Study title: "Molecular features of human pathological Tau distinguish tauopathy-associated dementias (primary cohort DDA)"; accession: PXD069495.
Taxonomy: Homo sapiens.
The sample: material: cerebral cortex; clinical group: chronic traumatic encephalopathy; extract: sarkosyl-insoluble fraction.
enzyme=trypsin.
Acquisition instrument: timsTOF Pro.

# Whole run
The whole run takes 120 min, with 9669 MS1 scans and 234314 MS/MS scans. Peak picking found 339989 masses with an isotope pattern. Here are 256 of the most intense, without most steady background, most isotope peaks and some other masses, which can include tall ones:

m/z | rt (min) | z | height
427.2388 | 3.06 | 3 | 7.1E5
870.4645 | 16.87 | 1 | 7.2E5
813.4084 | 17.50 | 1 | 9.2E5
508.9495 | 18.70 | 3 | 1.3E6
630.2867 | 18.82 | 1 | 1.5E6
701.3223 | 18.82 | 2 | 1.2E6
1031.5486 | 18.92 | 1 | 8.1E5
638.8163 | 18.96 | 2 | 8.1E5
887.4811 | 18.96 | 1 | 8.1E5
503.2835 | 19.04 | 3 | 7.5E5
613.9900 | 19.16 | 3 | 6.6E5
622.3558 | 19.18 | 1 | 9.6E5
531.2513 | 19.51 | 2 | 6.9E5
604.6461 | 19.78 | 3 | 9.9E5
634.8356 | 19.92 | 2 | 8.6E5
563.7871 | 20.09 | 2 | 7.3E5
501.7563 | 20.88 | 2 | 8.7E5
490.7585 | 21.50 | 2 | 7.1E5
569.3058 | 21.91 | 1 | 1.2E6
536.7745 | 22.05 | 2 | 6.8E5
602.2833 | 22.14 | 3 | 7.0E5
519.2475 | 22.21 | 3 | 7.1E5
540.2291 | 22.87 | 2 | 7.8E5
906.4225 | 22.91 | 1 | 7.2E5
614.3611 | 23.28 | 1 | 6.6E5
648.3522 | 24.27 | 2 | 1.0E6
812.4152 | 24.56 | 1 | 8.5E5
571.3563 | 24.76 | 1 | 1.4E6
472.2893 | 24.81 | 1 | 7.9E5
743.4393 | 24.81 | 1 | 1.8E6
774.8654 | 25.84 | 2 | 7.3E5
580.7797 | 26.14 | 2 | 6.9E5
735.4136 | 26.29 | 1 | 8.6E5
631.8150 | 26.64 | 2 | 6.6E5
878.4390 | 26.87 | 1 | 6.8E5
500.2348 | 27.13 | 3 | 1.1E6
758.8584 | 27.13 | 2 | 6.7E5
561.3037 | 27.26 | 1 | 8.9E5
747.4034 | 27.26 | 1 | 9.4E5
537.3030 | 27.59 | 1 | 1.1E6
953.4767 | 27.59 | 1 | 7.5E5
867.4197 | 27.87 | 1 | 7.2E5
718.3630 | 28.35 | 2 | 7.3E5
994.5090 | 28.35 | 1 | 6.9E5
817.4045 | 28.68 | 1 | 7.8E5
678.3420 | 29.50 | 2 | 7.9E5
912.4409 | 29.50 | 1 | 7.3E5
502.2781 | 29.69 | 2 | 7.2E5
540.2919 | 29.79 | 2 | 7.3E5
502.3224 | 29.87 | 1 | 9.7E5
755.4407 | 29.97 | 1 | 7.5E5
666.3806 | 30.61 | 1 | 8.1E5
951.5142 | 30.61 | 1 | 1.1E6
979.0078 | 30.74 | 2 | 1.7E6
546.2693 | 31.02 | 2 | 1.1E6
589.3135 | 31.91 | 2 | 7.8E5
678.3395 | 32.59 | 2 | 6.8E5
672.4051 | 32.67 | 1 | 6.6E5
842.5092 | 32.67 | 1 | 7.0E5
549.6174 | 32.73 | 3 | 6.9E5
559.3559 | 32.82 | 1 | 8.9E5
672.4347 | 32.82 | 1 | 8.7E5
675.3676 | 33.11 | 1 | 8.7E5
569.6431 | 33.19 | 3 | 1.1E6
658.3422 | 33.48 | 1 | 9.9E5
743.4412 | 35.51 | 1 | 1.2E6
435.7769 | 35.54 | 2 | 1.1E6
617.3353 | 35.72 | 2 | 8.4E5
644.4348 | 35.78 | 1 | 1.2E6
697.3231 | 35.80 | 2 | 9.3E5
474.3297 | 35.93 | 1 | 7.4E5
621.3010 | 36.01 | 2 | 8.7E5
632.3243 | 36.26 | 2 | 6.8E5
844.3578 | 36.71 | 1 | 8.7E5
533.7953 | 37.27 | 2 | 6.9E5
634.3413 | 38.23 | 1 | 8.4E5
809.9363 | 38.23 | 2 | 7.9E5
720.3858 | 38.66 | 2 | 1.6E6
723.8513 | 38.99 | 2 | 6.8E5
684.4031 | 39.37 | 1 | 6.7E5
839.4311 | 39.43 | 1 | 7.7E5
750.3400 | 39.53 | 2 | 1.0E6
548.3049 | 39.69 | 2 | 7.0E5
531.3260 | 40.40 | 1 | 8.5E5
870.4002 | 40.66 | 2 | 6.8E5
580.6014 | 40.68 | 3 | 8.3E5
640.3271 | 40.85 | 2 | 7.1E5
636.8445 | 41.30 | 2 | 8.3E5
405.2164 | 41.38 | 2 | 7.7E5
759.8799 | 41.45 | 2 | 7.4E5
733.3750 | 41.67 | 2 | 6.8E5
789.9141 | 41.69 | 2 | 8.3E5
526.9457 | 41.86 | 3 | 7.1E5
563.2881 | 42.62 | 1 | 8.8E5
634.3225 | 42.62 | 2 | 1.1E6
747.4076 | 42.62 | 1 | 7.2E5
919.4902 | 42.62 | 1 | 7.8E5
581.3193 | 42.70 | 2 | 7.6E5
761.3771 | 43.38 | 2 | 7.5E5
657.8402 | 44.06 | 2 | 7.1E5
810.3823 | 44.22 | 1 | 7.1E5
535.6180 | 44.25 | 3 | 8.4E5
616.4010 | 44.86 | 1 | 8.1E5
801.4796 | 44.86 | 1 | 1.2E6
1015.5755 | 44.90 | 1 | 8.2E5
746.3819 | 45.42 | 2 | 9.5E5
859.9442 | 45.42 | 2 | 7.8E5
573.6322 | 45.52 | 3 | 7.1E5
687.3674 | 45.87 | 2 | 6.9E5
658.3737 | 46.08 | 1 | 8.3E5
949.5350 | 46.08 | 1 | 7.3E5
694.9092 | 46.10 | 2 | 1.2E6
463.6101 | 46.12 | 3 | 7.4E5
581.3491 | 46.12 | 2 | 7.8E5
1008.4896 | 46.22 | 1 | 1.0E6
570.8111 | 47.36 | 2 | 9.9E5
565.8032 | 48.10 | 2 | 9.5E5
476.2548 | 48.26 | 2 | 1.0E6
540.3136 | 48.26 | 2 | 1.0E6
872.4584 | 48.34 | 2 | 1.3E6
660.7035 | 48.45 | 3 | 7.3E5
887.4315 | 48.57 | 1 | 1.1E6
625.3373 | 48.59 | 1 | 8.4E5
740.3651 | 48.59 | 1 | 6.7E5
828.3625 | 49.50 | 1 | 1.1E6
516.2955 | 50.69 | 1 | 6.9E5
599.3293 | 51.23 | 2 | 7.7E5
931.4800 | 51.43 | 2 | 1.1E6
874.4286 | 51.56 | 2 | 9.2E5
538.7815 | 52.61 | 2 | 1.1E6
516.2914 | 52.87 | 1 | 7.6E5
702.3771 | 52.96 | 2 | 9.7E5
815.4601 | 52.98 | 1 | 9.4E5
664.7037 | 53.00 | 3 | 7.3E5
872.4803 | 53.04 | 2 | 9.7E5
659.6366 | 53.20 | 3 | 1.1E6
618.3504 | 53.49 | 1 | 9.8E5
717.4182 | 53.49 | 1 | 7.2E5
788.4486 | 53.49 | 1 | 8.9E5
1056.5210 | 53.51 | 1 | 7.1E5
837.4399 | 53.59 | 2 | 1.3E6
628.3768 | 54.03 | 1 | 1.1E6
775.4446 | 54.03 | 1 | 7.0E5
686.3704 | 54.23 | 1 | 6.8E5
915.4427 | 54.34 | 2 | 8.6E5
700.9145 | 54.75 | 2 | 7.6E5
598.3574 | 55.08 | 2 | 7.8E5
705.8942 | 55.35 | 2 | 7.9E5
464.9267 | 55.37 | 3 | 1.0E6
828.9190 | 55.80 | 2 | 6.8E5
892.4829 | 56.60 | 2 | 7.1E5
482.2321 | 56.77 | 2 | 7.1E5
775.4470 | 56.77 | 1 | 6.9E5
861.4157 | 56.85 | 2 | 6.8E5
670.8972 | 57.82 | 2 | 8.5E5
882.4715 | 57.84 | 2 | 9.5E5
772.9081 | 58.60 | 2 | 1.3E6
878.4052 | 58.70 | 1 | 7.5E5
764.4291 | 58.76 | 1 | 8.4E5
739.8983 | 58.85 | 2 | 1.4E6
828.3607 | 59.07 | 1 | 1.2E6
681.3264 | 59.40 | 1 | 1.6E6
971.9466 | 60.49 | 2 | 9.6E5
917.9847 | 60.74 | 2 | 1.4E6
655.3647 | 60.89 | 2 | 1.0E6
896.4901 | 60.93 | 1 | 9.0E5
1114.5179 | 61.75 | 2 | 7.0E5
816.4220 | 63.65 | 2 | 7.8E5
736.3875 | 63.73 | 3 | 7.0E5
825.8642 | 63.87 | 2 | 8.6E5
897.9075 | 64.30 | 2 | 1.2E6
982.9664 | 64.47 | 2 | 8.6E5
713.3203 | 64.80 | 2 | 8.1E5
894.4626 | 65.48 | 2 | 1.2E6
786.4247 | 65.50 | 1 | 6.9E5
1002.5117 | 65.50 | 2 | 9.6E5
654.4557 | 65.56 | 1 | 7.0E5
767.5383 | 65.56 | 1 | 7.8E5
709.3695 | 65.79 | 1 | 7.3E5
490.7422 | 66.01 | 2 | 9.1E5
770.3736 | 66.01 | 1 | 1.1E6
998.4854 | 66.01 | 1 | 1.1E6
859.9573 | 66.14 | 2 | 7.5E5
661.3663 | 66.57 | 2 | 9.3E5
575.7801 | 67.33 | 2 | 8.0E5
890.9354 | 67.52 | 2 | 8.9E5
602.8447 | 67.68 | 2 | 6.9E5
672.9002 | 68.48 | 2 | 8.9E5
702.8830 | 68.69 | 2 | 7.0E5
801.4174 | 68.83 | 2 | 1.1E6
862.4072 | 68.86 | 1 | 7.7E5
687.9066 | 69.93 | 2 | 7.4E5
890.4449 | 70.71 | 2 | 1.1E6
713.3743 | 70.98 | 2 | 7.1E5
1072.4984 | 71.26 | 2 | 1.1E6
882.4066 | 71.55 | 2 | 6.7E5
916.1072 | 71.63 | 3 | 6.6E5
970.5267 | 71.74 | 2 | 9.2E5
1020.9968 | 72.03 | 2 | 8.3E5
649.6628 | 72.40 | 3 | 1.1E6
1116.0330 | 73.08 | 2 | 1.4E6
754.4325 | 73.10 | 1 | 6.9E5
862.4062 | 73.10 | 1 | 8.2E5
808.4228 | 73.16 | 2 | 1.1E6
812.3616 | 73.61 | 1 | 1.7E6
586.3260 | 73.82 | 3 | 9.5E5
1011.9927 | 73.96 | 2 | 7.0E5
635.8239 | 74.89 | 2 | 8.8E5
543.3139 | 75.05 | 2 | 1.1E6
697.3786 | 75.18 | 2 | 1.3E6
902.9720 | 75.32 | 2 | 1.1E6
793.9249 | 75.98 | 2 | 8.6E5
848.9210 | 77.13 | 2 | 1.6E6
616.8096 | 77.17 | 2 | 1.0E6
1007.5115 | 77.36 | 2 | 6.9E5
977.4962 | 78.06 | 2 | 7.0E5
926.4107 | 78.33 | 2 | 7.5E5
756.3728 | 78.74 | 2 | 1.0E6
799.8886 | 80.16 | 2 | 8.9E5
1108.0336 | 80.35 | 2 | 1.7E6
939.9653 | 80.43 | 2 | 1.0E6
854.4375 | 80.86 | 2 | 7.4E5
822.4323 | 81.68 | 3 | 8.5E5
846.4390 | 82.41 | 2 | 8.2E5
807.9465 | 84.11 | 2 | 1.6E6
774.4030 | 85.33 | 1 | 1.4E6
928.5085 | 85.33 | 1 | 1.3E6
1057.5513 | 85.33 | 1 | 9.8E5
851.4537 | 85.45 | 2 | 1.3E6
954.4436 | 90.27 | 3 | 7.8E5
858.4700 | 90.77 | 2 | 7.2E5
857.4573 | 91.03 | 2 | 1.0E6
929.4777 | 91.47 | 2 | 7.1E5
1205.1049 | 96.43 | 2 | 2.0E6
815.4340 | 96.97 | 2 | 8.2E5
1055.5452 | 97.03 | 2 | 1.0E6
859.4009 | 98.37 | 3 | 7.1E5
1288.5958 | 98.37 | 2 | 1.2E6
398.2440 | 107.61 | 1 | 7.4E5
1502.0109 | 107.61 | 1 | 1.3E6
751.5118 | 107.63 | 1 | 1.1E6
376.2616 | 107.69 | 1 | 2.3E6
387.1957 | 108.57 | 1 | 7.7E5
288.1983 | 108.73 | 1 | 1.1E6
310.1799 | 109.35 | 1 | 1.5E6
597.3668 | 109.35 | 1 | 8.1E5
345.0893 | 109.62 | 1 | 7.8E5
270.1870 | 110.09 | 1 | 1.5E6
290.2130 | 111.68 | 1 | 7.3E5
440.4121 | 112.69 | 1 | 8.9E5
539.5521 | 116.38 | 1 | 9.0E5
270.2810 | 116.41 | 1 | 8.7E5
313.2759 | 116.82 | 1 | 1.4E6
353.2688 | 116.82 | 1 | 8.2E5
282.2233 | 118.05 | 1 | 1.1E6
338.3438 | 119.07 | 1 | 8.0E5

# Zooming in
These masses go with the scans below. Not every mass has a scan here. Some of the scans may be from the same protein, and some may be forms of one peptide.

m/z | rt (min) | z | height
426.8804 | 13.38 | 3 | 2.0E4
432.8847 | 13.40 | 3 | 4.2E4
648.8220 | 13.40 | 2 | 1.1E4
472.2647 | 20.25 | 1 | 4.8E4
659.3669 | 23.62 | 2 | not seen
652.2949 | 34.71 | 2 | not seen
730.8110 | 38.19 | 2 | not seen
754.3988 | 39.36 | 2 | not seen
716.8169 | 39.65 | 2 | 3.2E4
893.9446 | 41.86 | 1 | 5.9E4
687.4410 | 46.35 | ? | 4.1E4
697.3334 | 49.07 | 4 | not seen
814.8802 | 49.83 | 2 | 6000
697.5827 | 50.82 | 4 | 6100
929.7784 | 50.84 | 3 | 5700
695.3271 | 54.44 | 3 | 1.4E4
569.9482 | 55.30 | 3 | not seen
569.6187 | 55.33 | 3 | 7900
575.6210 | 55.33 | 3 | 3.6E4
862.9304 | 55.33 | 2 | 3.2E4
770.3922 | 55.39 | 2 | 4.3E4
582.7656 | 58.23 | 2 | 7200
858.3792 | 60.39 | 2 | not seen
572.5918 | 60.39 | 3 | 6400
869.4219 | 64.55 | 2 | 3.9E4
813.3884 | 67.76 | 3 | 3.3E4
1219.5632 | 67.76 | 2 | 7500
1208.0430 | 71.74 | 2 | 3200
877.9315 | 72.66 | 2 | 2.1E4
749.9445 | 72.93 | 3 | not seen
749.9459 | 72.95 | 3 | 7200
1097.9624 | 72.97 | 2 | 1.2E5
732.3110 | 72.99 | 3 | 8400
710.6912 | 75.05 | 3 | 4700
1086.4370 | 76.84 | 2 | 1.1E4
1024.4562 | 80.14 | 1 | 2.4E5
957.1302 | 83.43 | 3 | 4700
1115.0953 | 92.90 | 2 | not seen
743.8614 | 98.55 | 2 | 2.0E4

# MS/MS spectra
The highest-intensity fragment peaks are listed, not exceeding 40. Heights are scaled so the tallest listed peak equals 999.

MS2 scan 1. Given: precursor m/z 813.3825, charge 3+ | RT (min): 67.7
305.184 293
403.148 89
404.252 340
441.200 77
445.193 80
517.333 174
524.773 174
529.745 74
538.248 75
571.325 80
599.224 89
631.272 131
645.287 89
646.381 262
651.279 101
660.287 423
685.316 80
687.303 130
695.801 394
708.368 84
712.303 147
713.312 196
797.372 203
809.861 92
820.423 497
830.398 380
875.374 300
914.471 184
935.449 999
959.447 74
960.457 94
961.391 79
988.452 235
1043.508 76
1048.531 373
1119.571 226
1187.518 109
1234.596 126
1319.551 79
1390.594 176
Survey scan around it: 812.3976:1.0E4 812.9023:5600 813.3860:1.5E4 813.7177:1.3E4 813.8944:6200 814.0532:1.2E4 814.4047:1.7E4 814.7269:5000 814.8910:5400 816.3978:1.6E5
Assignment: TEGC(pam)HIYLSEDALDC(pam)EIVSAK, probability 99%
Protein: Adenylyl cyclase-associated protein 2 (CAP2, P40123)
Fragment assignments: y3 305.184; y4 404.252; y5 517.333; y6 646.381; y7 820.423; y8 935.449; y9 1048.531; y9^2 524.773; y10 1119.571; y11 1234.596; b5 599.224; b6 712.303; b7 875.374; b8 988.452; b9^2 538.248; b11 1319.551; b11^2 660.287; b12 1390.594; b12^2 695.801; b14^2 809.861; b16^2 961.391; b11-H2O^2 651.279; a8 960.457; internal SEDA 403.148; internal LSED 445.193

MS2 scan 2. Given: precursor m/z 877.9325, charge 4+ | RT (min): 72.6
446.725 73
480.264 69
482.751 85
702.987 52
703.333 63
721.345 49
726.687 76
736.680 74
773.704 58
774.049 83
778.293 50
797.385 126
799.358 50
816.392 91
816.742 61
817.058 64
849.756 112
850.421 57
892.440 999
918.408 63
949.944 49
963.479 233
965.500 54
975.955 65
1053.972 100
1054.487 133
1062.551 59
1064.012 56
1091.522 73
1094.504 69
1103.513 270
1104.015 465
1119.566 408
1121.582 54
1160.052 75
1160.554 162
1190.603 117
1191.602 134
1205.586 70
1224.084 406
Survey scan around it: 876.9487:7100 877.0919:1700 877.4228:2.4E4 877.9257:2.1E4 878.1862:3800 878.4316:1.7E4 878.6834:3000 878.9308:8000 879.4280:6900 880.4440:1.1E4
Assignment: LESLSAESHRPPGNC(pam)GEVN(deam)GVIAGVAPSVEAFDK, probability 45% / none of these, probability 55%
Protein: Adenylyl cyclase-associated protein 2 (CAP2, P40123), if the peptide is right
Fragment assignments: y8 892.440; y8^2 446.725; y9 963.479; y10 1062.551; y11 1119.566; y12 1190.603; b20^2 1053.972; b20^3 702.987; b21^2 1103.513; b22^2 1160.052; b22^3 773.704; b23^3 797.385; b24^2 1224.084; b24^3 816.392; b21-H2O^2 1094.504; b21^2 M+1 1104.015; b22^2 M+1 1160.554; y12 M+1 1191.602

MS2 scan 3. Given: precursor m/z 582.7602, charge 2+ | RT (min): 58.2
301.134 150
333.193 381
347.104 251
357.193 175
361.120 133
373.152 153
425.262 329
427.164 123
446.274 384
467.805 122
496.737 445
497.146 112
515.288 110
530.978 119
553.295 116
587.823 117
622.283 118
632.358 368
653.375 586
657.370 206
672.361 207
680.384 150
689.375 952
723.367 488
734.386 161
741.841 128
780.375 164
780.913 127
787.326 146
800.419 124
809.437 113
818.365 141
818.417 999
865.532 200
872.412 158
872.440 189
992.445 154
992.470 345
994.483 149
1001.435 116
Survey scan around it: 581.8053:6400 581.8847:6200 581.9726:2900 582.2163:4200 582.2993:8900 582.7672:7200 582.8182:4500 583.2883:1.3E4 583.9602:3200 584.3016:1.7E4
Assignment: GDC(pam)EGWLWK, probability 99%
Protein: Connector enhancer of kinase suppressor of ras 2 (CNKSR2, Q8WXI2)
Fragment assignments: y2 333.193; y3 446.274; y4 632.358; y5 689.375; y6 818.417; y7 992.470; y7^2 496.737; b3 347.104; y5-NH3 672.361; y6-H2O 800.419; internal GWL 357.193; internal C(pam)EG 361.120; internal EGW 373.152

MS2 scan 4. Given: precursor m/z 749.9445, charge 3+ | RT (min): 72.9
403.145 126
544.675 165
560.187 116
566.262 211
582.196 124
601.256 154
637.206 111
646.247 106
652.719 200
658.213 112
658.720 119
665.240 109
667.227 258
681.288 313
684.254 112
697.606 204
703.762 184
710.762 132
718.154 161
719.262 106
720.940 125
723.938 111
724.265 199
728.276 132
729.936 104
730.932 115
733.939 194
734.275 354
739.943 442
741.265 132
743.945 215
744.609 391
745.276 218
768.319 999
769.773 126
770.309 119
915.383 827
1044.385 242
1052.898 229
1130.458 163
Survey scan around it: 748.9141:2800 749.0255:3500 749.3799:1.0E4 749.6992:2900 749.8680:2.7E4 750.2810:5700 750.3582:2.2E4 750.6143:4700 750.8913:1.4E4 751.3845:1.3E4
Assignment: SGEEDFESLASQFSDC(pam)SSAK, carrying an iron(III) ion in place of three protons (+52.911 Da) at an undetermined site, probability 40% / none of these, probability 60%
Protein: Peptidyl-prolyl cis-trans isomerase NIMA-interacting 1 (PIN1, Q13526), if the peptide is right
Fragment assignments: y5 566.262; y6 681.288; y7 768.319; y8 915.383; y10 1130.458; y11^2 601.256; b4 403.145; b6 665.240; precursor-H2O^3 743.945

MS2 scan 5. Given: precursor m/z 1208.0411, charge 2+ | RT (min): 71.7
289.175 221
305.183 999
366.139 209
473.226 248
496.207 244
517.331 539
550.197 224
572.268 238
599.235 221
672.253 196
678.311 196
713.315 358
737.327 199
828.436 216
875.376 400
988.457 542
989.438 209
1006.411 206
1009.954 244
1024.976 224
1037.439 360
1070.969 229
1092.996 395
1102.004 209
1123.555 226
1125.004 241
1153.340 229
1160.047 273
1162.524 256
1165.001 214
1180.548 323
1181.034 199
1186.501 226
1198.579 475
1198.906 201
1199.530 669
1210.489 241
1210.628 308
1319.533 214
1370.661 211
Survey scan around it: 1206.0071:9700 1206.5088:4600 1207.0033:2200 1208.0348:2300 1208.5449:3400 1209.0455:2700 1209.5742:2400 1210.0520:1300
Assignment: no peptide assigned

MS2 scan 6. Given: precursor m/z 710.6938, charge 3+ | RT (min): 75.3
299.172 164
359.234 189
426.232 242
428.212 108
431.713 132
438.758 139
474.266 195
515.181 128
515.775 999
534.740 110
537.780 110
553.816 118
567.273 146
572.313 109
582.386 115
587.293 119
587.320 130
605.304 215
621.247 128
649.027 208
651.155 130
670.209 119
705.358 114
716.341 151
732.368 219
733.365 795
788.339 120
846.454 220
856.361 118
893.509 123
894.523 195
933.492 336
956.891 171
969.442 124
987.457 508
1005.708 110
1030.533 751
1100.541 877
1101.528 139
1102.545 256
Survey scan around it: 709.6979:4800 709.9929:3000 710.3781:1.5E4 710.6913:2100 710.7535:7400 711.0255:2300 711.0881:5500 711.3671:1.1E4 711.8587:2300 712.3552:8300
Assignment: SNSPTHYSLLPSLQMDALR, probability 90%
Protein: Connector enhancer of kinase suppressor of ras 2 (CNKSR2, Q8WXI2)
Fragment assignments: y3 359.234; y4 474.266; y5 605.304; y6 733.365; y7 846.454; y8 933.492; y9 1030.533; y9^2 515.775; y10^2 572.313; b9 987.457; b10 1100.541; y5-H2O 587.293; y6-NH3 716.341; b8-H2O 856.361; b9-H2O 969.442; internal PSLQ 426.232

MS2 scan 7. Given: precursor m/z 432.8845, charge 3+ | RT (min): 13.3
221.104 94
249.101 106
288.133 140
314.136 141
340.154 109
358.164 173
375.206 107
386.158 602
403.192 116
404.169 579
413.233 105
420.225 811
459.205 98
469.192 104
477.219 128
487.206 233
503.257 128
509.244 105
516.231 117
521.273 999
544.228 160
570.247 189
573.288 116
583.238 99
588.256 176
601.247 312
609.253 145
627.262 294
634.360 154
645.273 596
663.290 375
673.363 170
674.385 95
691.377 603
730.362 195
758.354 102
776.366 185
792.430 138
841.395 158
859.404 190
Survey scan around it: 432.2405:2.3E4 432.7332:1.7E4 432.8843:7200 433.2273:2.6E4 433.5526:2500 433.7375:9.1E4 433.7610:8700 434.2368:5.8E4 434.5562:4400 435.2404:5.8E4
Assignment: EHHTTGLTWSK, probability 99%
Protein: Adenylyl cyclase-associated protein 2 (CAP2, P40123)
Fragment assignments: y3 420.225; y4 521.273; y5 634.360; y6 691.377; y7 792.430; b3 404.169; b6 663.290; b7 776.366; y3-NH3 403.192; y4-H2O 503.257; y6-H2O 673.363; b2-H2O 249.101; b3-H2O 386.158; b4-H2O 487.206; b5-H2O 588.256; b6-H2O 645.273; b7-H2O 758.354; b8-H2O 859.404; internal TW 288.133; internal HHTT 477.219

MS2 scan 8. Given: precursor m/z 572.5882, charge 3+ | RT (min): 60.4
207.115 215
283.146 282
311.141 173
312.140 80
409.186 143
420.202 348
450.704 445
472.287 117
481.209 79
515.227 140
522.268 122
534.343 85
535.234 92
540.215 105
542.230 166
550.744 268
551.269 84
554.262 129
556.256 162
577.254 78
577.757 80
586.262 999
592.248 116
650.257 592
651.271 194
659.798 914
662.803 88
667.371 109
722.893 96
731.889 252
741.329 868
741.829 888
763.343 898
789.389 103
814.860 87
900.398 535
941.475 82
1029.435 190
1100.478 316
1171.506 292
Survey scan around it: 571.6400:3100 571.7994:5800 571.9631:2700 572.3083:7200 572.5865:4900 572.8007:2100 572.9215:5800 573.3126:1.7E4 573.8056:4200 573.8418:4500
Assignment: SFYFAAEHLDDMNR, probability 99%
Protein: Connector enhancer of kinase suppressor of ras 2 (CNKSR2, Q8WXI2)
Fragment assignments: y3 420.202; y4 535.234; y5 650.257; y6 763.343; y7 900.398; y7^2 450.704; y8 1029.435; y8^2 515.227; y9 1100.478; y9^2 550.744; y10 1171.506; y10^2 586.262; y11^2 659.798; y12^2 741.329; y13^2 814.860; y9-NH3^2 542.230; y10-H2O^2 577.254; y10-NH3^2 577.757; a2 207.115; internal FY-CO 283.146; internal FY 311.141; internal AAEH 409.186; y12^2 M+1 741.829

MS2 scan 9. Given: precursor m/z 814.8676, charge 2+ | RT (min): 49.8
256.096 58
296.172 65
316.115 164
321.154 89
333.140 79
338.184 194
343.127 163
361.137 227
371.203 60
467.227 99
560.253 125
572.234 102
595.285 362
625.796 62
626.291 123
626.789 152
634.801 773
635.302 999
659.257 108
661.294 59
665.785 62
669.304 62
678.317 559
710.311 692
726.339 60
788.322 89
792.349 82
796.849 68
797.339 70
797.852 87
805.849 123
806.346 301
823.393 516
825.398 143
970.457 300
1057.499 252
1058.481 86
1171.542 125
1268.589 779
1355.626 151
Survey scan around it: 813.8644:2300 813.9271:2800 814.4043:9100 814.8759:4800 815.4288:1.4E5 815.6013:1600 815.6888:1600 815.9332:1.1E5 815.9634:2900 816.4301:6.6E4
Assignment: GSESPNSFLDQEYR, probability 99%
Protein: Connector enhancer of kinase suppressor of ras 2 (CNKSR2, Q8WXI2)
Fragment assignments: y2 338.184; y3 467.227; y4 595.285; y5 710.311; y6 823.393; y7 970.457; y8 1057.499; y9 1171.542; y10 1268.589; y10^2 634.801; y11 1355.626; y11^2 678.317; b4 361.137; b6 572.234; y2-NH3 321.154; y10-H2O^2 625.796; y10-NH3^2 626.291; b3-H2O 256.096; b4-H2O 343.127; b8-H2O 788.322; a4 333.140; y10-NH3^2 M+1 626.789; y10^2 M+1 635.302

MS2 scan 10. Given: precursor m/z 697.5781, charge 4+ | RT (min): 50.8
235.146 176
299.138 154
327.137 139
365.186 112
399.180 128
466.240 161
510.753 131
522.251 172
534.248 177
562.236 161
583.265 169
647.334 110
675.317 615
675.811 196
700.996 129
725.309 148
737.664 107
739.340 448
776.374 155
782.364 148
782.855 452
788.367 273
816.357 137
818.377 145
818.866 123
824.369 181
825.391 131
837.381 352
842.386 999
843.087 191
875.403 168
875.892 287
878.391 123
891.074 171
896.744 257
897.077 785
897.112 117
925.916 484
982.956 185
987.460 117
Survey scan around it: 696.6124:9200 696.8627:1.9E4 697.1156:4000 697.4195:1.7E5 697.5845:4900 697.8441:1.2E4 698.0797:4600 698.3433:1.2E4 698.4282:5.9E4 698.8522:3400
Assignment: VYYFNHITNASQWERPSGN(deam)SSSGGK, probability 90%
Protein: Peptidyl-prolyl cis-trans isomerase NIMA-interacting 1 (PIN1, Q13526)
Fragment assignments: y6 522.251; y10 878.391; y13^2 675.317; y14^2 739.340; y15^2 782.855; y16^2 818.377; y17^2 875.403; y18^2 925.916; y20^3 700.996; y23^3 842.386; y24^3 896.744; b6 824.369; b8-H2O^2 510.753; a2 235.146; internal YY-CO 299.138; internal YY 327.137; internal FNH 399.180; internal NHIT 466.240; y24^3 M+1 897.077

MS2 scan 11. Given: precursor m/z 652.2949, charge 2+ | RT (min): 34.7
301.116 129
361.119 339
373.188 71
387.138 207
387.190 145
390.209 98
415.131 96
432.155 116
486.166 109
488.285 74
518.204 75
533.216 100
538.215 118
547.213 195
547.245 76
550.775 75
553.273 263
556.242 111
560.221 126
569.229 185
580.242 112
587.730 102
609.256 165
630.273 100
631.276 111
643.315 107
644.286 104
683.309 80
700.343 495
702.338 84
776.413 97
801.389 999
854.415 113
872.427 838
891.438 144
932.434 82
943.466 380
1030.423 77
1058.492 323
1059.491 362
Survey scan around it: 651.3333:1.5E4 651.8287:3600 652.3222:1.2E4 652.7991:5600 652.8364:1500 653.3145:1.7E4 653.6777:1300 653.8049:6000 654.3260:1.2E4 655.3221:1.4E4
Assignment: MNDAATFYTNR, probability 99%
Protein: Adenylyl cyclase-associated protein 2 (CAP2, P40123)
Fragment assignments: y3 390.209; y4 553.273; y5 700.343; y6 801.389; y7 872.427; y8 943.466; y9 1058.492; b3 361.119; b4 432.155; y3-NH3 373.188; y5-NH3 683.309; y7-H2O 854.415; b4-NH3 415.131; b5-NH3 486.166; internal NDA 301.116; y9 M+1 1059.491

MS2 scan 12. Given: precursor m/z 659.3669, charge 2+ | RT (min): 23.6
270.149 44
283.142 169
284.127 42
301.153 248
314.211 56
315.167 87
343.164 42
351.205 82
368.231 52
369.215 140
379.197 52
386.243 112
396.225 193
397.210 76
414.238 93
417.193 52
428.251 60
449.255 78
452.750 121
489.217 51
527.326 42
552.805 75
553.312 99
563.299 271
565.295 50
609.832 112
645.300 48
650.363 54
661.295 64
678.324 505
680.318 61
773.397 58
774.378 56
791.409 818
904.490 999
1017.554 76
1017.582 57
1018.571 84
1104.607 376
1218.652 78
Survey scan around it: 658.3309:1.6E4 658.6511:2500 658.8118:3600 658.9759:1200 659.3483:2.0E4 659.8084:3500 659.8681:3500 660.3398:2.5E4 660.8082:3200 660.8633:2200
Assignment: VNSIIIDNC(pam)KK, probability 99%
Protein: Adenylyl cyclase-associated protein 2 (CAP2, P40123)
Fragment assignments: y3 449.255; y4 563.299; y5 678.324; y6 791.409; y7 904.490; y7^2 452.750; y8 1017.582; y9 1104.607; y9^2 552.805; y10 1218.652; y10^2 609.832; b3 301.153; b4 414.238; b5 527.326; y5-NH3 661.295; y6-H2O 773.397; y6-NH3 774.378; b3-H2O 283.142; b3-NH3 284.127; b4-H2O 396.225; b4-NH3 397.210; a4 386.243; precursor-H2O^2 650.363; internal NSI 315.167; internal IDN 343.164; internal NC(pam)K 417.193; internal NSII 428.251; y9^2 M+1 553.312

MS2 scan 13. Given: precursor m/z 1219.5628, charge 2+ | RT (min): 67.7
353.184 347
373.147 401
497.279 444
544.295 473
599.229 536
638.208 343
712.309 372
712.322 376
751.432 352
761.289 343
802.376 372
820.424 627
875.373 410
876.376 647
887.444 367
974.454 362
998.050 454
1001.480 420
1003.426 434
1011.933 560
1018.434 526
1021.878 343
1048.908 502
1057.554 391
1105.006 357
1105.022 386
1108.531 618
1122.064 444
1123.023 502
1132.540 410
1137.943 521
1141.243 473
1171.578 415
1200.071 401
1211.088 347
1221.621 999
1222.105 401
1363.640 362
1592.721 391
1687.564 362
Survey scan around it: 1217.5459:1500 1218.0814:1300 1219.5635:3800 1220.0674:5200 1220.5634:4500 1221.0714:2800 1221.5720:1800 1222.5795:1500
Same neutral mass as scan 1, at another charge and at about the same time. Recurring here: scan 1's b5, b6, b7 and y7.
Assignment: TEGC(pam)HIYLSEDALDC(pam)EIVSAK, probability 90%
Protein: Adenylyl cyclase-associated protein 2 (CAP2, P40123)
Fragment assignments: y7 820.424; y12 1363.640; b5 599.229; b6 712.309; b7 875.373

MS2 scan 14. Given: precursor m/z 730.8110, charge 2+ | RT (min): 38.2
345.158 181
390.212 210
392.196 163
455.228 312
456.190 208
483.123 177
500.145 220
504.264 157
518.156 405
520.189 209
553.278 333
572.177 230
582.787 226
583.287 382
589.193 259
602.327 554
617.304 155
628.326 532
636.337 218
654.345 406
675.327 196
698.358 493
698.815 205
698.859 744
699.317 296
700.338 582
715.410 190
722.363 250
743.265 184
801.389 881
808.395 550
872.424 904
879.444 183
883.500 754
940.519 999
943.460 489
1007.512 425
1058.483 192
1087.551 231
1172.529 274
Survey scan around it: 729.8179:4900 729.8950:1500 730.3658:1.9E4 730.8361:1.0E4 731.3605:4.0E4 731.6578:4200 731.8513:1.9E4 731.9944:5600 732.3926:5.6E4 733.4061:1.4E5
Relative to scan 11, this peptide measures about 157.03 Da heavier. The peaks in common include that scan's y3, y4, y5, y6, y7, y8 and y9. Moved by the same mass: scan 11's b3 to 518.156 (b4 here), b4 to 589.193 (b5 here).
Assignment: (fo)-EMNDAATFYTNR, probability 85% / none of these, probability 15%
Protein: Adenylyl cyclase-associated protein 2 (CAP2, P40123)
Fragment assignments: y3 390.212; y4 553.278; y5 700.338; y6 801.389; y7 872.424; y8 943.460; y9 1058.483; y10 1172.529; b4 518.156; b5 589.193; y6-H2O^2 392.196; b4-H2O 500.145; b7-H2O 743.265

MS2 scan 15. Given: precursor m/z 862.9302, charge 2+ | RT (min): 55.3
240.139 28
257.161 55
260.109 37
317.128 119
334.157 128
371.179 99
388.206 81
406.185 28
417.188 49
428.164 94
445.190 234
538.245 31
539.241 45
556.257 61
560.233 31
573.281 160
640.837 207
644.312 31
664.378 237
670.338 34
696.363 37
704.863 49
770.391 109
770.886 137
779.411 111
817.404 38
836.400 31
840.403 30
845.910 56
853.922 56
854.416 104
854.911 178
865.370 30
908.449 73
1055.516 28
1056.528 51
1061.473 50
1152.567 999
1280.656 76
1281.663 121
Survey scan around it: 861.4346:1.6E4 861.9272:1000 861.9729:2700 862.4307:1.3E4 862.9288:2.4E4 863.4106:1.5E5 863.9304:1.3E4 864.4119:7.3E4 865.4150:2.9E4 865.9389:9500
Assignment: GQMQKPFEDASFALR, probability 99%
Protein: Peptidyl-prolyl cis-trans isomerase NIMA-interacting 1 (PIN1, Q13526)
Fragment assignments: y6 664.378; y7 779.411; y8 908.449; y9 1055.516; y10 1152.567; y11 1280.656; y11^2 640.837; y12^2 704.863; y13^2 770.391; b3 317.128; b4 445.190; b5 573.281; b6 670.338; b7 817.404; b9 1061.473; b4-NH3 428.164; b5-NH3 556.257; precursor-H2O^2 853.922; precursor-NH3^2 854.416; internal QK 257.161; internal QM 260.109; internal PFEDA 560.233; precursor-NH3^2 M+1 854.911

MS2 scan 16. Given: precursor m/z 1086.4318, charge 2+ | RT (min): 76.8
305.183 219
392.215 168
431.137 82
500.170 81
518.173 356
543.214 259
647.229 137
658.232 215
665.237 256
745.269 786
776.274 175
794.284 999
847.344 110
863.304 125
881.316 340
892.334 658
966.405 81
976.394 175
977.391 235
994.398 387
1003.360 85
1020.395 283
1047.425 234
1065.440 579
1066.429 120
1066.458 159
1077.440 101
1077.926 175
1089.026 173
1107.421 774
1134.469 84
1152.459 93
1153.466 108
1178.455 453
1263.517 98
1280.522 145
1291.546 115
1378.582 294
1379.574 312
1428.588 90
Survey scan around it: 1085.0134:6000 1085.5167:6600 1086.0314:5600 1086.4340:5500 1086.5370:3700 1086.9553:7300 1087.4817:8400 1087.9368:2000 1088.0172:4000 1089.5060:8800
Assignment: SGEEDFESLASQFSDC(triox)SSAK, probability 90%
Protein: Peptidyl-prolyl cis-trans isomerase NIMA-interacting 1 (PIN1, Q13526)
Fragment assignments: y3 305.183; y4 392.215; y5 543.214; y6 658.232; y7 745.269; y8 892.334; y9 1020.395; y10 1107.421; y11 1178.455; y12 1291.546; y13 1378.582; b5 518.173; b6 665.237; b7 794.284; b8 881.316; b9 994.398; b10 1065.440; b11 1152.459; b12 1280.522; y9-NH3 1003.360; b5-H2O 500.170; b6-H2O 647.229; b7-H2O 776.274; b8-H2O 863.304; b9-H2O 976.394; b10-H2O 1047.425; b11-H2O 1134.469; b12-NH3 1263.517; a9 966.405; precursor-H2O^2 1077.440; precursor-NH3^2 1077.926; b11 M+1 1153.466; y13 M+1 1379.574

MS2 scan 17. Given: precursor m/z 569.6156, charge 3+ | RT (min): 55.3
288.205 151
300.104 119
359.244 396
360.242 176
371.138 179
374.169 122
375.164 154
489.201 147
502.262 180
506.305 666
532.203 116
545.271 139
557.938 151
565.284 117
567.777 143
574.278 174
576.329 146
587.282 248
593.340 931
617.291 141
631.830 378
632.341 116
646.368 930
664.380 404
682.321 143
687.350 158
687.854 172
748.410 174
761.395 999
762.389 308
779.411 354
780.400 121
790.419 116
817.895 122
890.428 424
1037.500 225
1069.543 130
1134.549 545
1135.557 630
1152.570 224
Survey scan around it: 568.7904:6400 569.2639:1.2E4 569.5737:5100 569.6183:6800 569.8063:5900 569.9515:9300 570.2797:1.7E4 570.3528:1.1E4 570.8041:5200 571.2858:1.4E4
Assignment: none found

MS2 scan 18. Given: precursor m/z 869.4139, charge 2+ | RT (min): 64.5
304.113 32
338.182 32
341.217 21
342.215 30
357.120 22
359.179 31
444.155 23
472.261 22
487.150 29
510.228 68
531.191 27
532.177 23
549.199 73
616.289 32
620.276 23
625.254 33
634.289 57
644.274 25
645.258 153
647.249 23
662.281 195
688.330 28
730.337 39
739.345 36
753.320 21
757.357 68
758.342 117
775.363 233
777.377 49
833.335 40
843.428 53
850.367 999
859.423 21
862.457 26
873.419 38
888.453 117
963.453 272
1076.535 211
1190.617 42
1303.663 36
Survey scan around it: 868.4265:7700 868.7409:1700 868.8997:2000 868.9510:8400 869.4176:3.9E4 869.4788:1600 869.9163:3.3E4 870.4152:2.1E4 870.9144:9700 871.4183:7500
Assignment: SSEMNILIPQDGDYR, probability 99%
Protein: Adenylyl cyclase-associated protein 2 (CAP2, P40123)
Fragment assignments: y2 338.182; y4 510.228; y5 625.254; y6 753.320; y7 850.367; y8 963.453; y9 1076.535; y11 1303.663; b3 304.113; b5 549.199; b6 662.281; b7 775.363; b8 888.453; y7-NH3 833.335; b5-H2O 531.191; b5-NH3 532.177; b6-H2O 644.274; b6-NH3 645.258; b7-H2O 757.357; b7-NH3 758.342; a6 634.289; internal NIL 341.217; internal MNIL 472.261

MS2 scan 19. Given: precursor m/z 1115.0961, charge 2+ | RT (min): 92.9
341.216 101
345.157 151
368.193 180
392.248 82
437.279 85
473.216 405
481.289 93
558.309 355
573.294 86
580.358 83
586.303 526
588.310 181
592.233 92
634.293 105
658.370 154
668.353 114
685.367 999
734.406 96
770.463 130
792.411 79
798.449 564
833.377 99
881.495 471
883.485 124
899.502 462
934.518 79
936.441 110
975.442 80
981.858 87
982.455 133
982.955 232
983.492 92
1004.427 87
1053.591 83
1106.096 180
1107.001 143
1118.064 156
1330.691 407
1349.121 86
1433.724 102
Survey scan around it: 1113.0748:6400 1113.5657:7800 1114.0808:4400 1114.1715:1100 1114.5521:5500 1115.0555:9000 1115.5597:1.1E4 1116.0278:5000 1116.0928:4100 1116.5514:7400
Assignment: LGC(pam)QIVLTPELEGAEFTLPK, probability 90%
Protein: Ferredoxin-2, mitochondrial (FDX2, Q6P4F2)
Fragment assignments: y6 734.406; y12 1330.691; b3 345.157; b4 473.216; b5 586.303; b6 685.367; b7 798.449; b8 899.502; y17-NH3^2 934.518; b6-NH3 668.353; b8-H2O 881.495; a5 558.309; precursor-H2O^2 1106.096; internal QIV 341.216

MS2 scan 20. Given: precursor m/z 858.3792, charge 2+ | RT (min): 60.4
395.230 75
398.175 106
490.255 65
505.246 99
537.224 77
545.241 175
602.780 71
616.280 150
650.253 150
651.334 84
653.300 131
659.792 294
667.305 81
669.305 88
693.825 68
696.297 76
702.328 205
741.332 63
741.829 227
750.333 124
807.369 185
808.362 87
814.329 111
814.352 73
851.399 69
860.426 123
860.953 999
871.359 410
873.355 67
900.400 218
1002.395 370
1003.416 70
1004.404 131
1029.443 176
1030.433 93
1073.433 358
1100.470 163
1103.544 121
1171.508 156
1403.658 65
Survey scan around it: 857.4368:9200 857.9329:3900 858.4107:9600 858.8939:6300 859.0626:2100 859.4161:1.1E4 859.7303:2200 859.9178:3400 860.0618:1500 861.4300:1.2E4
Same neutral mass as scan 8, in a different charge state and at about the same time. Recurring here: scan 8's y5, y7, y8, y9, y10, y11^2 and y12^2.
Assignment: SFYFAAEHLDDMNR, probability 99%
Protein: Connector enhancer of kinase suppressor of ras 2 (CNKSR2, Q8WXI2)
Fragment assignments: y5 650.253; y7 900.400; y8 1029.443; y9 1100.470; y10 1171.508; y11^2 659.792; y12^2 741.332; b3 398.175; b4 545.241; b5 616.280; b6-H2O 669.305

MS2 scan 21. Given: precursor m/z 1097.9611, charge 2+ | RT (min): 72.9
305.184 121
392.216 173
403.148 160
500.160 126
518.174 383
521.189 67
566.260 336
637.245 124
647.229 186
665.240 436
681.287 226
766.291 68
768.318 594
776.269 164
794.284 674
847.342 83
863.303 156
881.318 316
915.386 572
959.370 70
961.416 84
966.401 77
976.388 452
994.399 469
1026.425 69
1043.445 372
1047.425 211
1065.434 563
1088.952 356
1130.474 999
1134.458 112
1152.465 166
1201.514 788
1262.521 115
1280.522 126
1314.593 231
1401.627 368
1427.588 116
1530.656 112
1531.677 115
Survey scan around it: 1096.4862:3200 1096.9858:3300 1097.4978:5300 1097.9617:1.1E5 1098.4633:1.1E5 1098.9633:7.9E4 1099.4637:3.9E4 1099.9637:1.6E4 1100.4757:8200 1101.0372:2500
Relative to scan 16, this peptide measures about 23.06 Da heavier. The peaks in common include that scan's b7, b8, b9, b10, b11, b12, y3 and y4. Moved by the same mass: that scan's y5 to 566.260, y6 to 681.287, y7 to 768.318, y8 to 915.386, y9 to 1043.445.
Assignment: SGEEDFESLASQFSDC(pam)SSAK, probability 99%
Protein: Peptidyl-prolyl cis-trans isomerase NIMA-interacting 1 (PIN1, Q13526)
Fragment assignments: y3 305.184; y4 392.216; y5 566.260; y6 681.287; y7 768.318; y8 915.386; y9 1043.445; y10 1130.474; y11 1201.514; y12 1314.593; y13 1401.627; y14 1530.656; y17^2 961.416; b4 403.148; b5 518.174; b6 665.240; b7 794.284; b8 881.318; b9 994.399; b10 1065.434; b11 1152.465; b12 1280.522; b13 1427.588; y9-NH3 1026.425; b5-H2O 500.160; b6-H2O 647.229; b7-H2O 776.269; b8-H2O 863.303; b9-H2O 976.388; b10-H2O 1047.425; b11-H2O 1134.458; b12-H2O 1262.521; a6 637.245; a7 766.291; a9 966.401; precursor-H2O^2 1088.952; internal EEDF 521.189

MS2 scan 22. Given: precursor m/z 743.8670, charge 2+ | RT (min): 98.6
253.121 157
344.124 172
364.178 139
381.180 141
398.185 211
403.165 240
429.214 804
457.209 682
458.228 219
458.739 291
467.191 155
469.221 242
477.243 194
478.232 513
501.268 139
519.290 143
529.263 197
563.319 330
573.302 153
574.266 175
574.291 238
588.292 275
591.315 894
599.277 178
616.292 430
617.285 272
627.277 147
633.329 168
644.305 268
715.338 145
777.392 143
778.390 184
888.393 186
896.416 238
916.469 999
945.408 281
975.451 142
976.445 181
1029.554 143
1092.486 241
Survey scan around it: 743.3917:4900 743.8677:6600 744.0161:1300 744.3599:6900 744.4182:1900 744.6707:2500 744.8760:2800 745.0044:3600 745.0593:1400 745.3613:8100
Assignment: SYLNIWSELQAY, probability 90%
Protein: Adenylyl cyclase-associated protein 2 (CAP2, P40123)
Fragment assignments: y2 253.121; y3 381.180; y7 896.416; b4 478.232; b5 591.315; b6 777.392; y4-NH3 477.243; b5-H2O 573.302; b5-NH3 574.291; b8-H2O 975.451; b8-NH3 976.445; a5 563.319; internal WSE 403.165; internal SELQ 458.228

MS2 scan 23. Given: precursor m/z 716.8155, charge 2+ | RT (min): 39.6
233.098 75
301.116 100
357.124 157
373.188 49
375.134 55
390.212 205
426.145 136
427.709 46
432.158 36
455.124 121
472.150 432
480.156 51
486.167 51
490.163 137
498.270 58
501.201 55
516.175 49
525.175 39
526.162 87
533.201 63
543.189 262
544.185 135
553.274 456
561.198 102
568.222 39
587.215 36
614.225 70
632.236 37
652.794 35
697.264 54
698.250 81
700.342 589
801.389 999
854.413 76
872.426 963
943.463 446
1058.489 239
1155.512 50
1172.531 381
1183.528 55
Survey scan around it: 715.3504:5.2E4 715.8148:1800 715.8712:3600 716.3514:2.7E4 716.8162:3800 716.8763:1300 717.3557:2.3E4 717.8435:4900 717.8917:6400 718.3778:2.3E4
Against scan 14, this peptide measures about 27.99 Da lighter. Recurring here: that scan's y3, y4, y5, y6, y7, y8, y9 and y10. Shifted by that mass: scan 14's b4 to 490.163, b5 to 561.198.
Assignment: EMNDAATFYTNR, probability 99%
Protein: Adenylyl cyclase-associated protein 2 (CAP2, P40123)
Fragment assignments: y3 390.212; y4 553.274; y5 700.342; y6 801.389; y7 872.426; y8 943.463; y9 1058.489; y10 1172.531; b3 375.134; b4 490.163; b5 561.198; b6 632.236; y7-H2O 854.413; y7-H2O^2 427.709; y10-NH3 1155.512; b3-H2O 357.124; b4-H2O 472.150; b5-H2O 543.189; b6-H2O 614.225; a2 233.098; a5 533.201; internal NDA 301.116; internal MNDA 432.158

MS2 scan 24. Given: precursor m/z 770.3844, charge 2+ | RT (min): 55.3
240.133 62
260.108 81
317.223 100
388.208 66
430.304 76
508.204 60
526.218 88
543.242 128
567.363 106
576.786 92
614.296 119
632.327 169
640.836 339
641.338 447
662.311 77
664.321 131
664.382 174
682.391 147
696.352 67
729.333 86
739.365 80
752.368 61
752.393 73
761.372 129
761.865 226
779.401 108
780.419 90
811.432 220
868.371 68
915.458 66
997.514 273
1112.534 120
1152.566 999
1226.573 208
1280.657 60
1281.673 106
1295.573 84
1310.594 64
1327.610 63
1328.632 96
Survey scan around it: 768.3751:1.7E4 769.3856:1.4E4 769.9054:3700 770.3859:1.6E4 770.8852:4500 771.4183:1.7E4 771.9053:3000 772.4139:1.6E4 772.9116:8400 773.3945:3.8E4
Relative to scan 15, this peptide measures about 185.09 Da lighter. Recurring here: scan 15's y6, y7, y10, y11 and y11^2. Shifted by that mass: scan 15's b7 to 632.327 (b5 here).
Assignment: MQKPFEDASFALR, probability 70% / none of these, probability 30%
Protein: Peptidyl-prolyl cis-trans isomerase NIMA-interacting 1 (PIN1, Q13526), if the peptide is right
Fragment assignments: y6 664.382; y7 779.401; y10 1152.566; y10^2 576.786; y11 1280.657; y11^2 640.836; b2 260.108; b3 388.208; b5 632.327; b6 761.372; y12-NH3^2 696.352; precursor-NH3^2 761.865; y11^2 M+1 641.338

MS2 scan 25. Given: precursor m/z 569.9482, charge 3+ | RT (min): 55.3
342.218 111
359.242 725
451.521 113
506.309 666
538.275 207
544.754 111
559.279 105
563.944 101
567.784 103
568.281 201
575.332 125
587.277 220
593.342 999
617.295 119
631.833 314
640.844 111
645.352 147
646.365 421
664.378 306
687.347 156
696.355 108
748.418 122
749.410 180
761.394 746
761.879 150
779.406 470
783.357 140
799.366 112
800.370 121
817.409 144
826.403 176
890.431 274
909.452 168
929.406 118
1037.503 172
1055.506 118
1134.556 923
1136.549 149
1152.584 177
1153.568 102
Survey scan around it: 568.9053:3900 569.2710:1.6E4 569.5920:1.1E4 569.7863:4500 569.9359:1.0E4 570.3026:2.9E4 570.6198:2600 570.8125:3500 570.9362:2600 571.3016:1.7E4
Relative to scan 15, the neutral mass is about 17.02 Da lighter. The peaks in common include scan 15's y6, y7, y9, y10 and y11^2. Shifted by that mass, divided by the ion's charge: scan 15's b7 to 800.370, y12^2 to 696.355, y13^2 to 761.879.
Assignment: GQMQ(-nh3)KPFEDASFALR, probability 70% / none of these, probability 30%
Protein: Peptidyl-prolyl cis-trans isomerase NIMA-interacting 1 (PIN1, Q13526), if the peptide is right
Fragment assignments: y3 359.242; y4 506.309; y5 593.342; y6 664.378; y7 779.406; y9 1055.506; y10 1152.584; y11^2 640.844; y12^2 696.355; y13^2 761.879; b7 800.370; b8 929.406; y3-NH3 342.218; y5-H2O 575.332; y6-H2O 646.365; y7-H2O 761.394; y8-H2O 890.431; y9-H2O 1037.503; y10-H2O 1134.556; y10-H2O^2 567.784; y10-NH3^2 568.281; y11-H2O^2 631.833; y12-H2O^2 687.347; b7-NH3 783.357; precursor-H2O^3 563.944

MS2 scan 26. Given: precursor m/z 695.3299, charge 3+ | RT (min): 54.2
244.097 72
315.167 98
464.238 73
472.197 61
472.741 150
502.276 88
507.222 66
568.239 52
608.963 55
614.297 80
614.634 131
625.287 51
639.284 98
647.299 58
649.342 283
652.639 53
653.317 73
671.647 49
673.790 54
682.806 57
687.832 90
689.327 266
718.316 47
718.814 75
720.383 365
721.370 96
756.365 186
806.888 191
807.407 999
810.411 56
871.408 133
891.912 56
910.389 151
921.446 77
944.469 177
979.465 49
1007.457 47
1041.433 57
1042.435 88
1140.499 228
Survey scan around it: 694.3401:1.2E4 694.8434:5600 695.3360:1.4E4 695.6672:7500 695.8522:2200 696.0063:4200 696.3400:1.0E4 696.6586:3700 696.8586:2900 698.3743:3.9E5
Assignment: AGDVETHAEMVHSAFQAQR, probability 99%
Protein: Adenylyl cyclase-associated protein 2 (CAP2, P40123)
Fragment assignments: y4 502.276; y5 649.342; y6 720.383; y7 807.407; y8 944.469; y8^2 472.741; y12^2 687.832; y13^2 756.365; y14^2 806.888; y15^2 871.408; y16^3 614.297; y17^3 652.639; y18^3 671.647; b3 244.097; b5 472.197; b9 910.389; b10 1041.433; b11 1140.499; b12^2 639.284; b13^2 682.806; b14^2 718.316; b13-H2O^2 673.790; precursor-H2O^3 689.327; y16^3 M+1 614.634; b14^2 M+1 718.814

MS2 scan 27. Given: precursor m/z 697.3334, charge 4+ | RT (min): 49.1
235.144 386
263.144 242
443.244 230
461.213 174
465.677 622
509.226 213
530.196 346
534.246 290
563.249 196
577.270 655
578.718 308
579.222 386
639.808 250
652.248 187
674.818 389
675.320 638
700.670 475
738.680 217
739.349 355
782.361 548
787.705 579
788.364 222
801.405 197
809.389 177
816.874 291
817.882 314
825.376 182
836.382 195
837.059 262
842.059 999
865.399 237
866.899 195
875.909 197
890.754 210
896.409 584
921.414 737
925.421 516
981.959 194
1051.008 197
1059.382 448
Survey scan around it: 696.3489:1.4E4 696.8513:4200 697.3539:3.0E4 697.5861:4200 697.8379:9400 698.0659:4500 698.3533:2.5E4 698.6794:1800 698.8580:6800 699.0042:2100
Against scan 10, the neutral mass is about 0.98 Da lighter. Moved by the same mass, divided by the ion's charge: that scan's y13^2 to 674.818, y15^2 to 782.361, y16^2 to 817.882, y18^2 to 925.421, y20^3 to 700.670.
Assignment: VYYFNHITNASQWERPSGNSSSGGK, probability 90%
Protein: Peptidyl-prolyl cis-trans isomerase NIMA-interacting 1 (PIN1, Q13526)
Fragment assignments: y13^2 674.818; y15^2 782.361; y16^2 817.882; y18^2 925.421; y19^2 981.959; y20^3 700.670; y21^3 738.680; y22^3 787.705; y23^3 842.059; y24^3 896.409; b2 263.144; a2 235.144; y13^2 M+1 675.320

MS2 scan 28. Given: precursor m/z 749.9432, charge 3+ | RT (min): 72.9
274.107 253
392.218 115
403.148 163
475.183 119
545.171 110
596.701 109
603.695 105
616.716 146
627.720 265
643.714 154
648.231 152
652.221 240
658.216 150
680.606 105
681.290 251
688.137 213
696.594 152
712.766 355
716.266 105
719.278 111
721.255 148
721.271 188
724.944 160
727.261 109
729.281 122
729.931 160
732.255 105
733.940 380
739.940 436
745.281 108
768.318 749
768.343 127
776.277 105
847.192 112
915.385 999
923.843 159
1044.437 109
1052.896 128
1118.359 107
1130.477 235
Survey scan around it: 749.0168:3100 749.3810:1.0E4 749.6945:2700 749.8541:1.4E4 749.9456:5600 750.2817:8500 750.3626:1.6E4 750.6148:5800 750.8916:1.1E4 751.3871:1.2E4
Assignment: SGEEDFESLASQFSDC(pam)SSAK with an iron(III) ion in place of three protons (+52.911 Da); the site is not settled, probability 40% / none of these, probability 60%
Protein: Peptidyl-prolyl cis-trans isomerase NIMA-interacting 1 (PIN1, Q13526), if the peptide is right
Fragment assignments: y4 392.218; y6 681.290; y7 768.318; y8 915.385; y10 1130.477; b3 274.107; b4 403.148; b7 847.192; b10 1118.359

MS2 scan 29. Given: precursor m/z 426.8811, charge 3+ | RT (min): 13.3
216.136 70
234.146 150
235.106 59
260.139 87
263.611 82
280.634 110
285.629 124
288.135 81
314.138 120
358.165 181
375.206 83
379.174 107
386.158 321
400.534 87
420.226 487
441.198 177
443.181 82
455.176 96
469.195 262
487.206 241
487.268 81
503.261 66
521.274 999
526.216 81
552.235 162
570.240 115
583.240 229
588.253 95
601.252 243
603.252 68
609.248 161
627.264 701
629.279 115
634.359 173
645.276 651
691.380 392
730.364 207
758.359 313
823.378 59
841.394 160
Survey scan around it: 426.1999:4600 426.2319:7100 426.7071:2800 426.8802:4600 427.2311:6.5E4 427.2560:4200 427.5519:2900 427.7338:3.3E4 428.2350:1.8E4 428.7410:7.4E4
Compared with scan 7, the neutral mass is about 18.01 Da lighter. The peaks in common include scan 7's y3, y4, y5 and y6. Moved by the same mass: that scan's b3 to 386.158, b6 to 645.276, b7 to 758.359.
Assignment: (pyro)-EHHTTGLTWSK, probability 75% / none of these, probability 25%
Protein: Adenylyl cyclase-associated protein 2 (CAP2, P40123), if the peptide is right
Fragment assignments: y2 234.146; y3 420.226; y4 521.274; y5 634.359; y6 691.380; b3 386.158; b4 487.206; b5 588.253; b6 645.276; b7 758.359; y2-H2O 216.136; y4-H2O 503.261; b4-H2O 469.195; b5-H2O 570.240; b5-H2O^2 285.629; b6-H2O 627.264; b6-H2O^2 314.138; b8-H2O 841.394; a3 358.165; a7 730.364; internal TW-CO 260.139; internal TW 288.135

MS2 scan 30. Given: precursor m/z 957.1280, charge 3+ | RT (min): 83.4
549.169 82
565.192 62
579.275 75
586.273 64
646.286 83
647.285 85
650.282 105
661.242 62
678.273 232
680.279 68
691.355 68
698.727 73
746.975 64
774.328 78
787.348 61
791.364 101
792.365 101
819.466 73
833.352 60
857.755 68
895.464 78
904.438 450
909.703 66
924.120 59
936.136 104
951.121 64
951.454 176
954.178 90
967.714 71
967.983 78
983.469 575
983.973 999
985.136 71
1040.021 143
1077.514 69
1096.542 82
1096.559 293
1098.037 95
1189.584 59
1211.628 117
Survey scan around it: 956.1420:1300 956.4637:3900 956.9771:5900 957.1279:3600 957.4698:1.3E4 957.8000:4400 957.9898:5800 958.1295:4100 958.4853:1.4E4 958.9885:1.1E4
Assignment: SSEM(ox)NILIPQDGDYREFPIPEQFK, probability 60% / none of these, probability 40%
Protein: Adenylyl cyclase-associated protein 2 (CAP2, P40123), if the peptide is right
Fragment assignments: y16^2 983.469; y17^2 1040.021; y18^2 1096.559; b5 565.192; b6 678.273; b7 791.364; b8 904.438; b6-NH3 661.242; b7-NH3 774.328; a6 650.282; precursor-H2O^3 951.121; precursor-NH3^3 951.454; b7 M+1 792.365; y16^2 M+1 983.973

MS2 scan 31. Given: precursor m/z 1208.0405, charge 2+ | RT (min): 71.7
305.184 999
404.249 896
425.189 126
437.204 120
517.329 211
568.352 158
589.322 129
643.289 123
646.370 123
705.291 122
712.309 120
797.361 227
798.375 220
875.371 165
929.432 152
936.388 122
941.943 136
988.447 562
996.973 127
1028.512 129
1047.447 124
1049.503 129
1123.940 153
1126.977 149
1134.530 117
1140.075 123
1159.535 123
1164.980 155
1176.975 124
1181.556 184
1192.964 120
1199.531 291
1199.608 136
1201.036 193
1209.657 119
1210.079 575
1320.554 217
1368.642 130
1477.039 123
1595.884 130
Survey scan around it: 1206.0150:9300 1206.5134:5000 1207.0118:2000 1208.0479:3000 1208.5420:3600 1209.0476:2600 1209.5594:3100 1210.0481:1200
Assignment: TEGC(pam)HIYLSEDALDC(triox)EIVSAK, probability 40% / none of these, probability 60%
Protein: Adenylyl cyclase-associated protein 2 (CAP2, P40123), if the peptide is right
Fragment assignments: y3 305.184; y4 404.249; y5 517.329; y6 646.370; y7 797.361; b6 712.309; b7 875.371; b8 988.447; y13-H2O^2 705.291; precursor-NH3^2 1199.531

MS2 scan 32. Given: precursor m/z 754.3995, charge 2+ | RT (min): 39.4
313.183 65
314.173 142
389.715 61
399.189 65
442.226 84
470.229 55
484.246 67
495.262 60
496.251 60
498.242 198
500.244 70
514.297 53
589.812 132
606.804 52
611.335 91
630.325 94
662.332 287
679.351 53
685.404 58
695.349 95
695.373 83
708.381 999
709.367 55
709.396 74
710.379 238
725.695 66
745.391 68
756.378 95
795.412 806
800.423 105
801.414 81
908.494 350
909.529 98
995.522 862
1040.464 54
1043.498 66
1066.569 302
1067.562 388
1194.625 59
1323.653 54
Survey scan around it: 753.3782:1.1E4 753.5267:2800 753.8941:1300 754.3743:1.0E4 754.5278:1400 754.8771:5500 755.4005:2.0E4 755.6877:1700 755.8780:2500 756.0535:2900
Assignment: ALEQASLSPLGEHR, probability 99%
Protein: Connector enhancer of kinase suppressor of ras 2 (CNKSR2, Q8WXI2)
Fragment assignments: y4 498.242; y5 611.335; y6 708.381; y7 795.412; y8 908.494; y9 995.522; y10 1066.569; y11 1194.625; y12 1323.653; y12^2 662.332; b3 314.173; b4 442.226; b8 800.423; b11 1067.562; b5-H2O 495.262; b7-H2O 695.373; precursor-H2O^2 745.391

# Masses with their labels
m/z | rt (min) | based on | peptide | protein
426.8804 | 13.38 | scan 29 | (pyro)-EHHTTGLTWSK (uncertain) | CAP2, if the peptide is right
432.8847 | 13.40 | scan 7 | EHHTTGLTWSK | CAP2
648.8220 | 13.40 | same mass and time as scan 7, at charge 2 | EHHTTGLTWSK | CAP2
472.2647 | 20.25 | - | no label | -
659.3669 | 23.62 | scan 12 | VNSIIIDNC(pam)KK | CAP2
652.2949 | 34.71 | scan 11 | MNDAATFYTNR | CAP2
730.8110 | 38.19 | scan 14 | (fo)-EMNDAATFYTNR | CAP2
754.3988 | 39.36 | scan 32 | ALEQASLSPLGEHR | CNKSR2
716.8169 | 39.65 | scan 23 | EMNDAATFYTNR | CAP2
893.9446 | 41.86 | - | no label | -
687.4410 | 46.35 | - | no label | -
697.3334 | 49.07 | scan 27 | VYYFNHITNASQWERPSGNSSSGGK | PIN1
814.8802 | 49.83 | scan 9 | GSESPNSFLDQEYR | CNKSR2
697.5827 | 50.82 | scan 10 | VYYFNHITNASQWERPSGN(deam)SSSGGK | PIN1
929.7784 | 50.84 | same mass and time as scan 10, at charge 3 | VYYFNHITNASQWERPSGN(deam)SSSGGK | PIN1
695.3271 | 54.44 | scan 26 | AGDVETHAEMVHSAFQAQR | CAP2
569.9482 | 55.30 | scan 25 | GQMQ(-nh3)KPFEDASFALR (uncertain) | PIN1, if the peptide is right
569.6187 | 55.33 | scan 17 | no label | -
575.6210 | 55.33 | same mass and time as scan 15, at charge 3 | GQMQKPFEDASFALR | PIN1
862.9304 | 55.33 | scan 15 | GQMQKPFEDASFALR | PIN1
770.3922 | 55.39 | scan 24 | MQKPFEDASFALR (uncertain) | PIN1, if the peptide is right
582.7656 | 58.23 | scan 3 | GDC(pam)EGWLWK | CNKSR2
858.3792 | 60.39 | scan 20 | SFYFAAEHLDDMNR | CNKSR2
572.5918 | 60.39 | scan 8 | SFYFAAEHLDDMNR | CNKSR2
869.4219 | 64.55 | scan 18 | SSEMNILIPQDGDYR | CAP2
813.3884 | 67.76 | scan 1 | TEGC(pam)HIYLSEDALDC(pam)EIVSAK | CAP2
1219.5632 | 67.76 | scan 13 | TEGC(pam)HIYLSEDALDC(pam)EIVSAK | CAP2
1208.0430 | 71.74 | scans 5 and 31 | TEGC(pam)HIYLSEDALDC(triox)EIVSAK (only a guess) | CAP2, if the peptide is right
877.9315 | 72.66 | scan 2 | LESLSAESHRPPGNC(pam)GEVN(deam)GVIAGVAPSVEAFDK (only a guess) | CAP2, if the peptide is right
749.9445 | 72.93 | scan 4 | SGEEDFESLASQFSDC(pam)SSAK + an iron(III) ion in place of three protons (+52.911 Da) (site open) (only a guess) | PIN1, if the peptide is right
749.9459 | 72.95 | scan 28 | SGEEDFESLASQFSDC(pam)SSAK + an iron(III) ion in place of three protons (+52.911 Da) (site open) (only a guess) | PIN1, if the peptide is right
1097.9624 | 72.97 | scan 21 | SGEEDFESLASQFSDC(pam)SSAK | PIN1
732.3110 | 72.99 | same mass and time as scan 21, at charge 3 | SGEEDFESLASQFSDC(pam)SSAK | PIN1
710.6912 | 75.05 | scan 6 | SNSPTHYSLLPSLQMDALR | CNKSR2
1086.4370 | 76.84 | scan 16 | SGEEDFESLASQFSDC(triox)SSAK | PIN1
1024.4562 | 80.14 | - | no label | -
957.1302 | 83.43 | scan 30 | SSEM(ox)NILIPQDGDYREFPIPEQFK (uncertain) | CAP2, if the peptide is right
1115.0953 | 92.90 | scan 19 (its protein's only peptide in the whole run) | LGC(pam)QIVLTPELEGAEFTLPK | FDX2 (rests on one peptide)
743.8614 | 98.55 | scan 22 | SYLNIWSELQAY | CAP2

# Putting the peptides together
- Scans 1, 7, 11, 12, 13, 14, 18, 22, 23 and 26: 8 peptides of Adenylyl cyclase-associated protein 2 (CAP2, P40123). These scans cover residues 68-86, 158-169, 187-198, 201-211, 370-380 and 416-451 of its 477 residues. Scans 2, 29, 30 and 31 may belong here too.
- Scans 3, 6, 8, 9, 20 and 32: 5 peptides of Connector enhancer of kinase suppressor of ras 2 (CNKSR2, Q8WXI2). These scans cover residues 387-400, 503-521, 571-579, 646-659 and 915-928 of its 1034 residues.
- Scans 10, 15, 16, 21 and 27: 3 peptides of Peptidyl-prolyl cis-trans isomerase NIMA-interacting 1 (PIN1, Q13526). These scans cover residues 22-46, 98-117 and 128-142 of its 163 residues. Scans 4, 24, 25 and 28 may belong here too.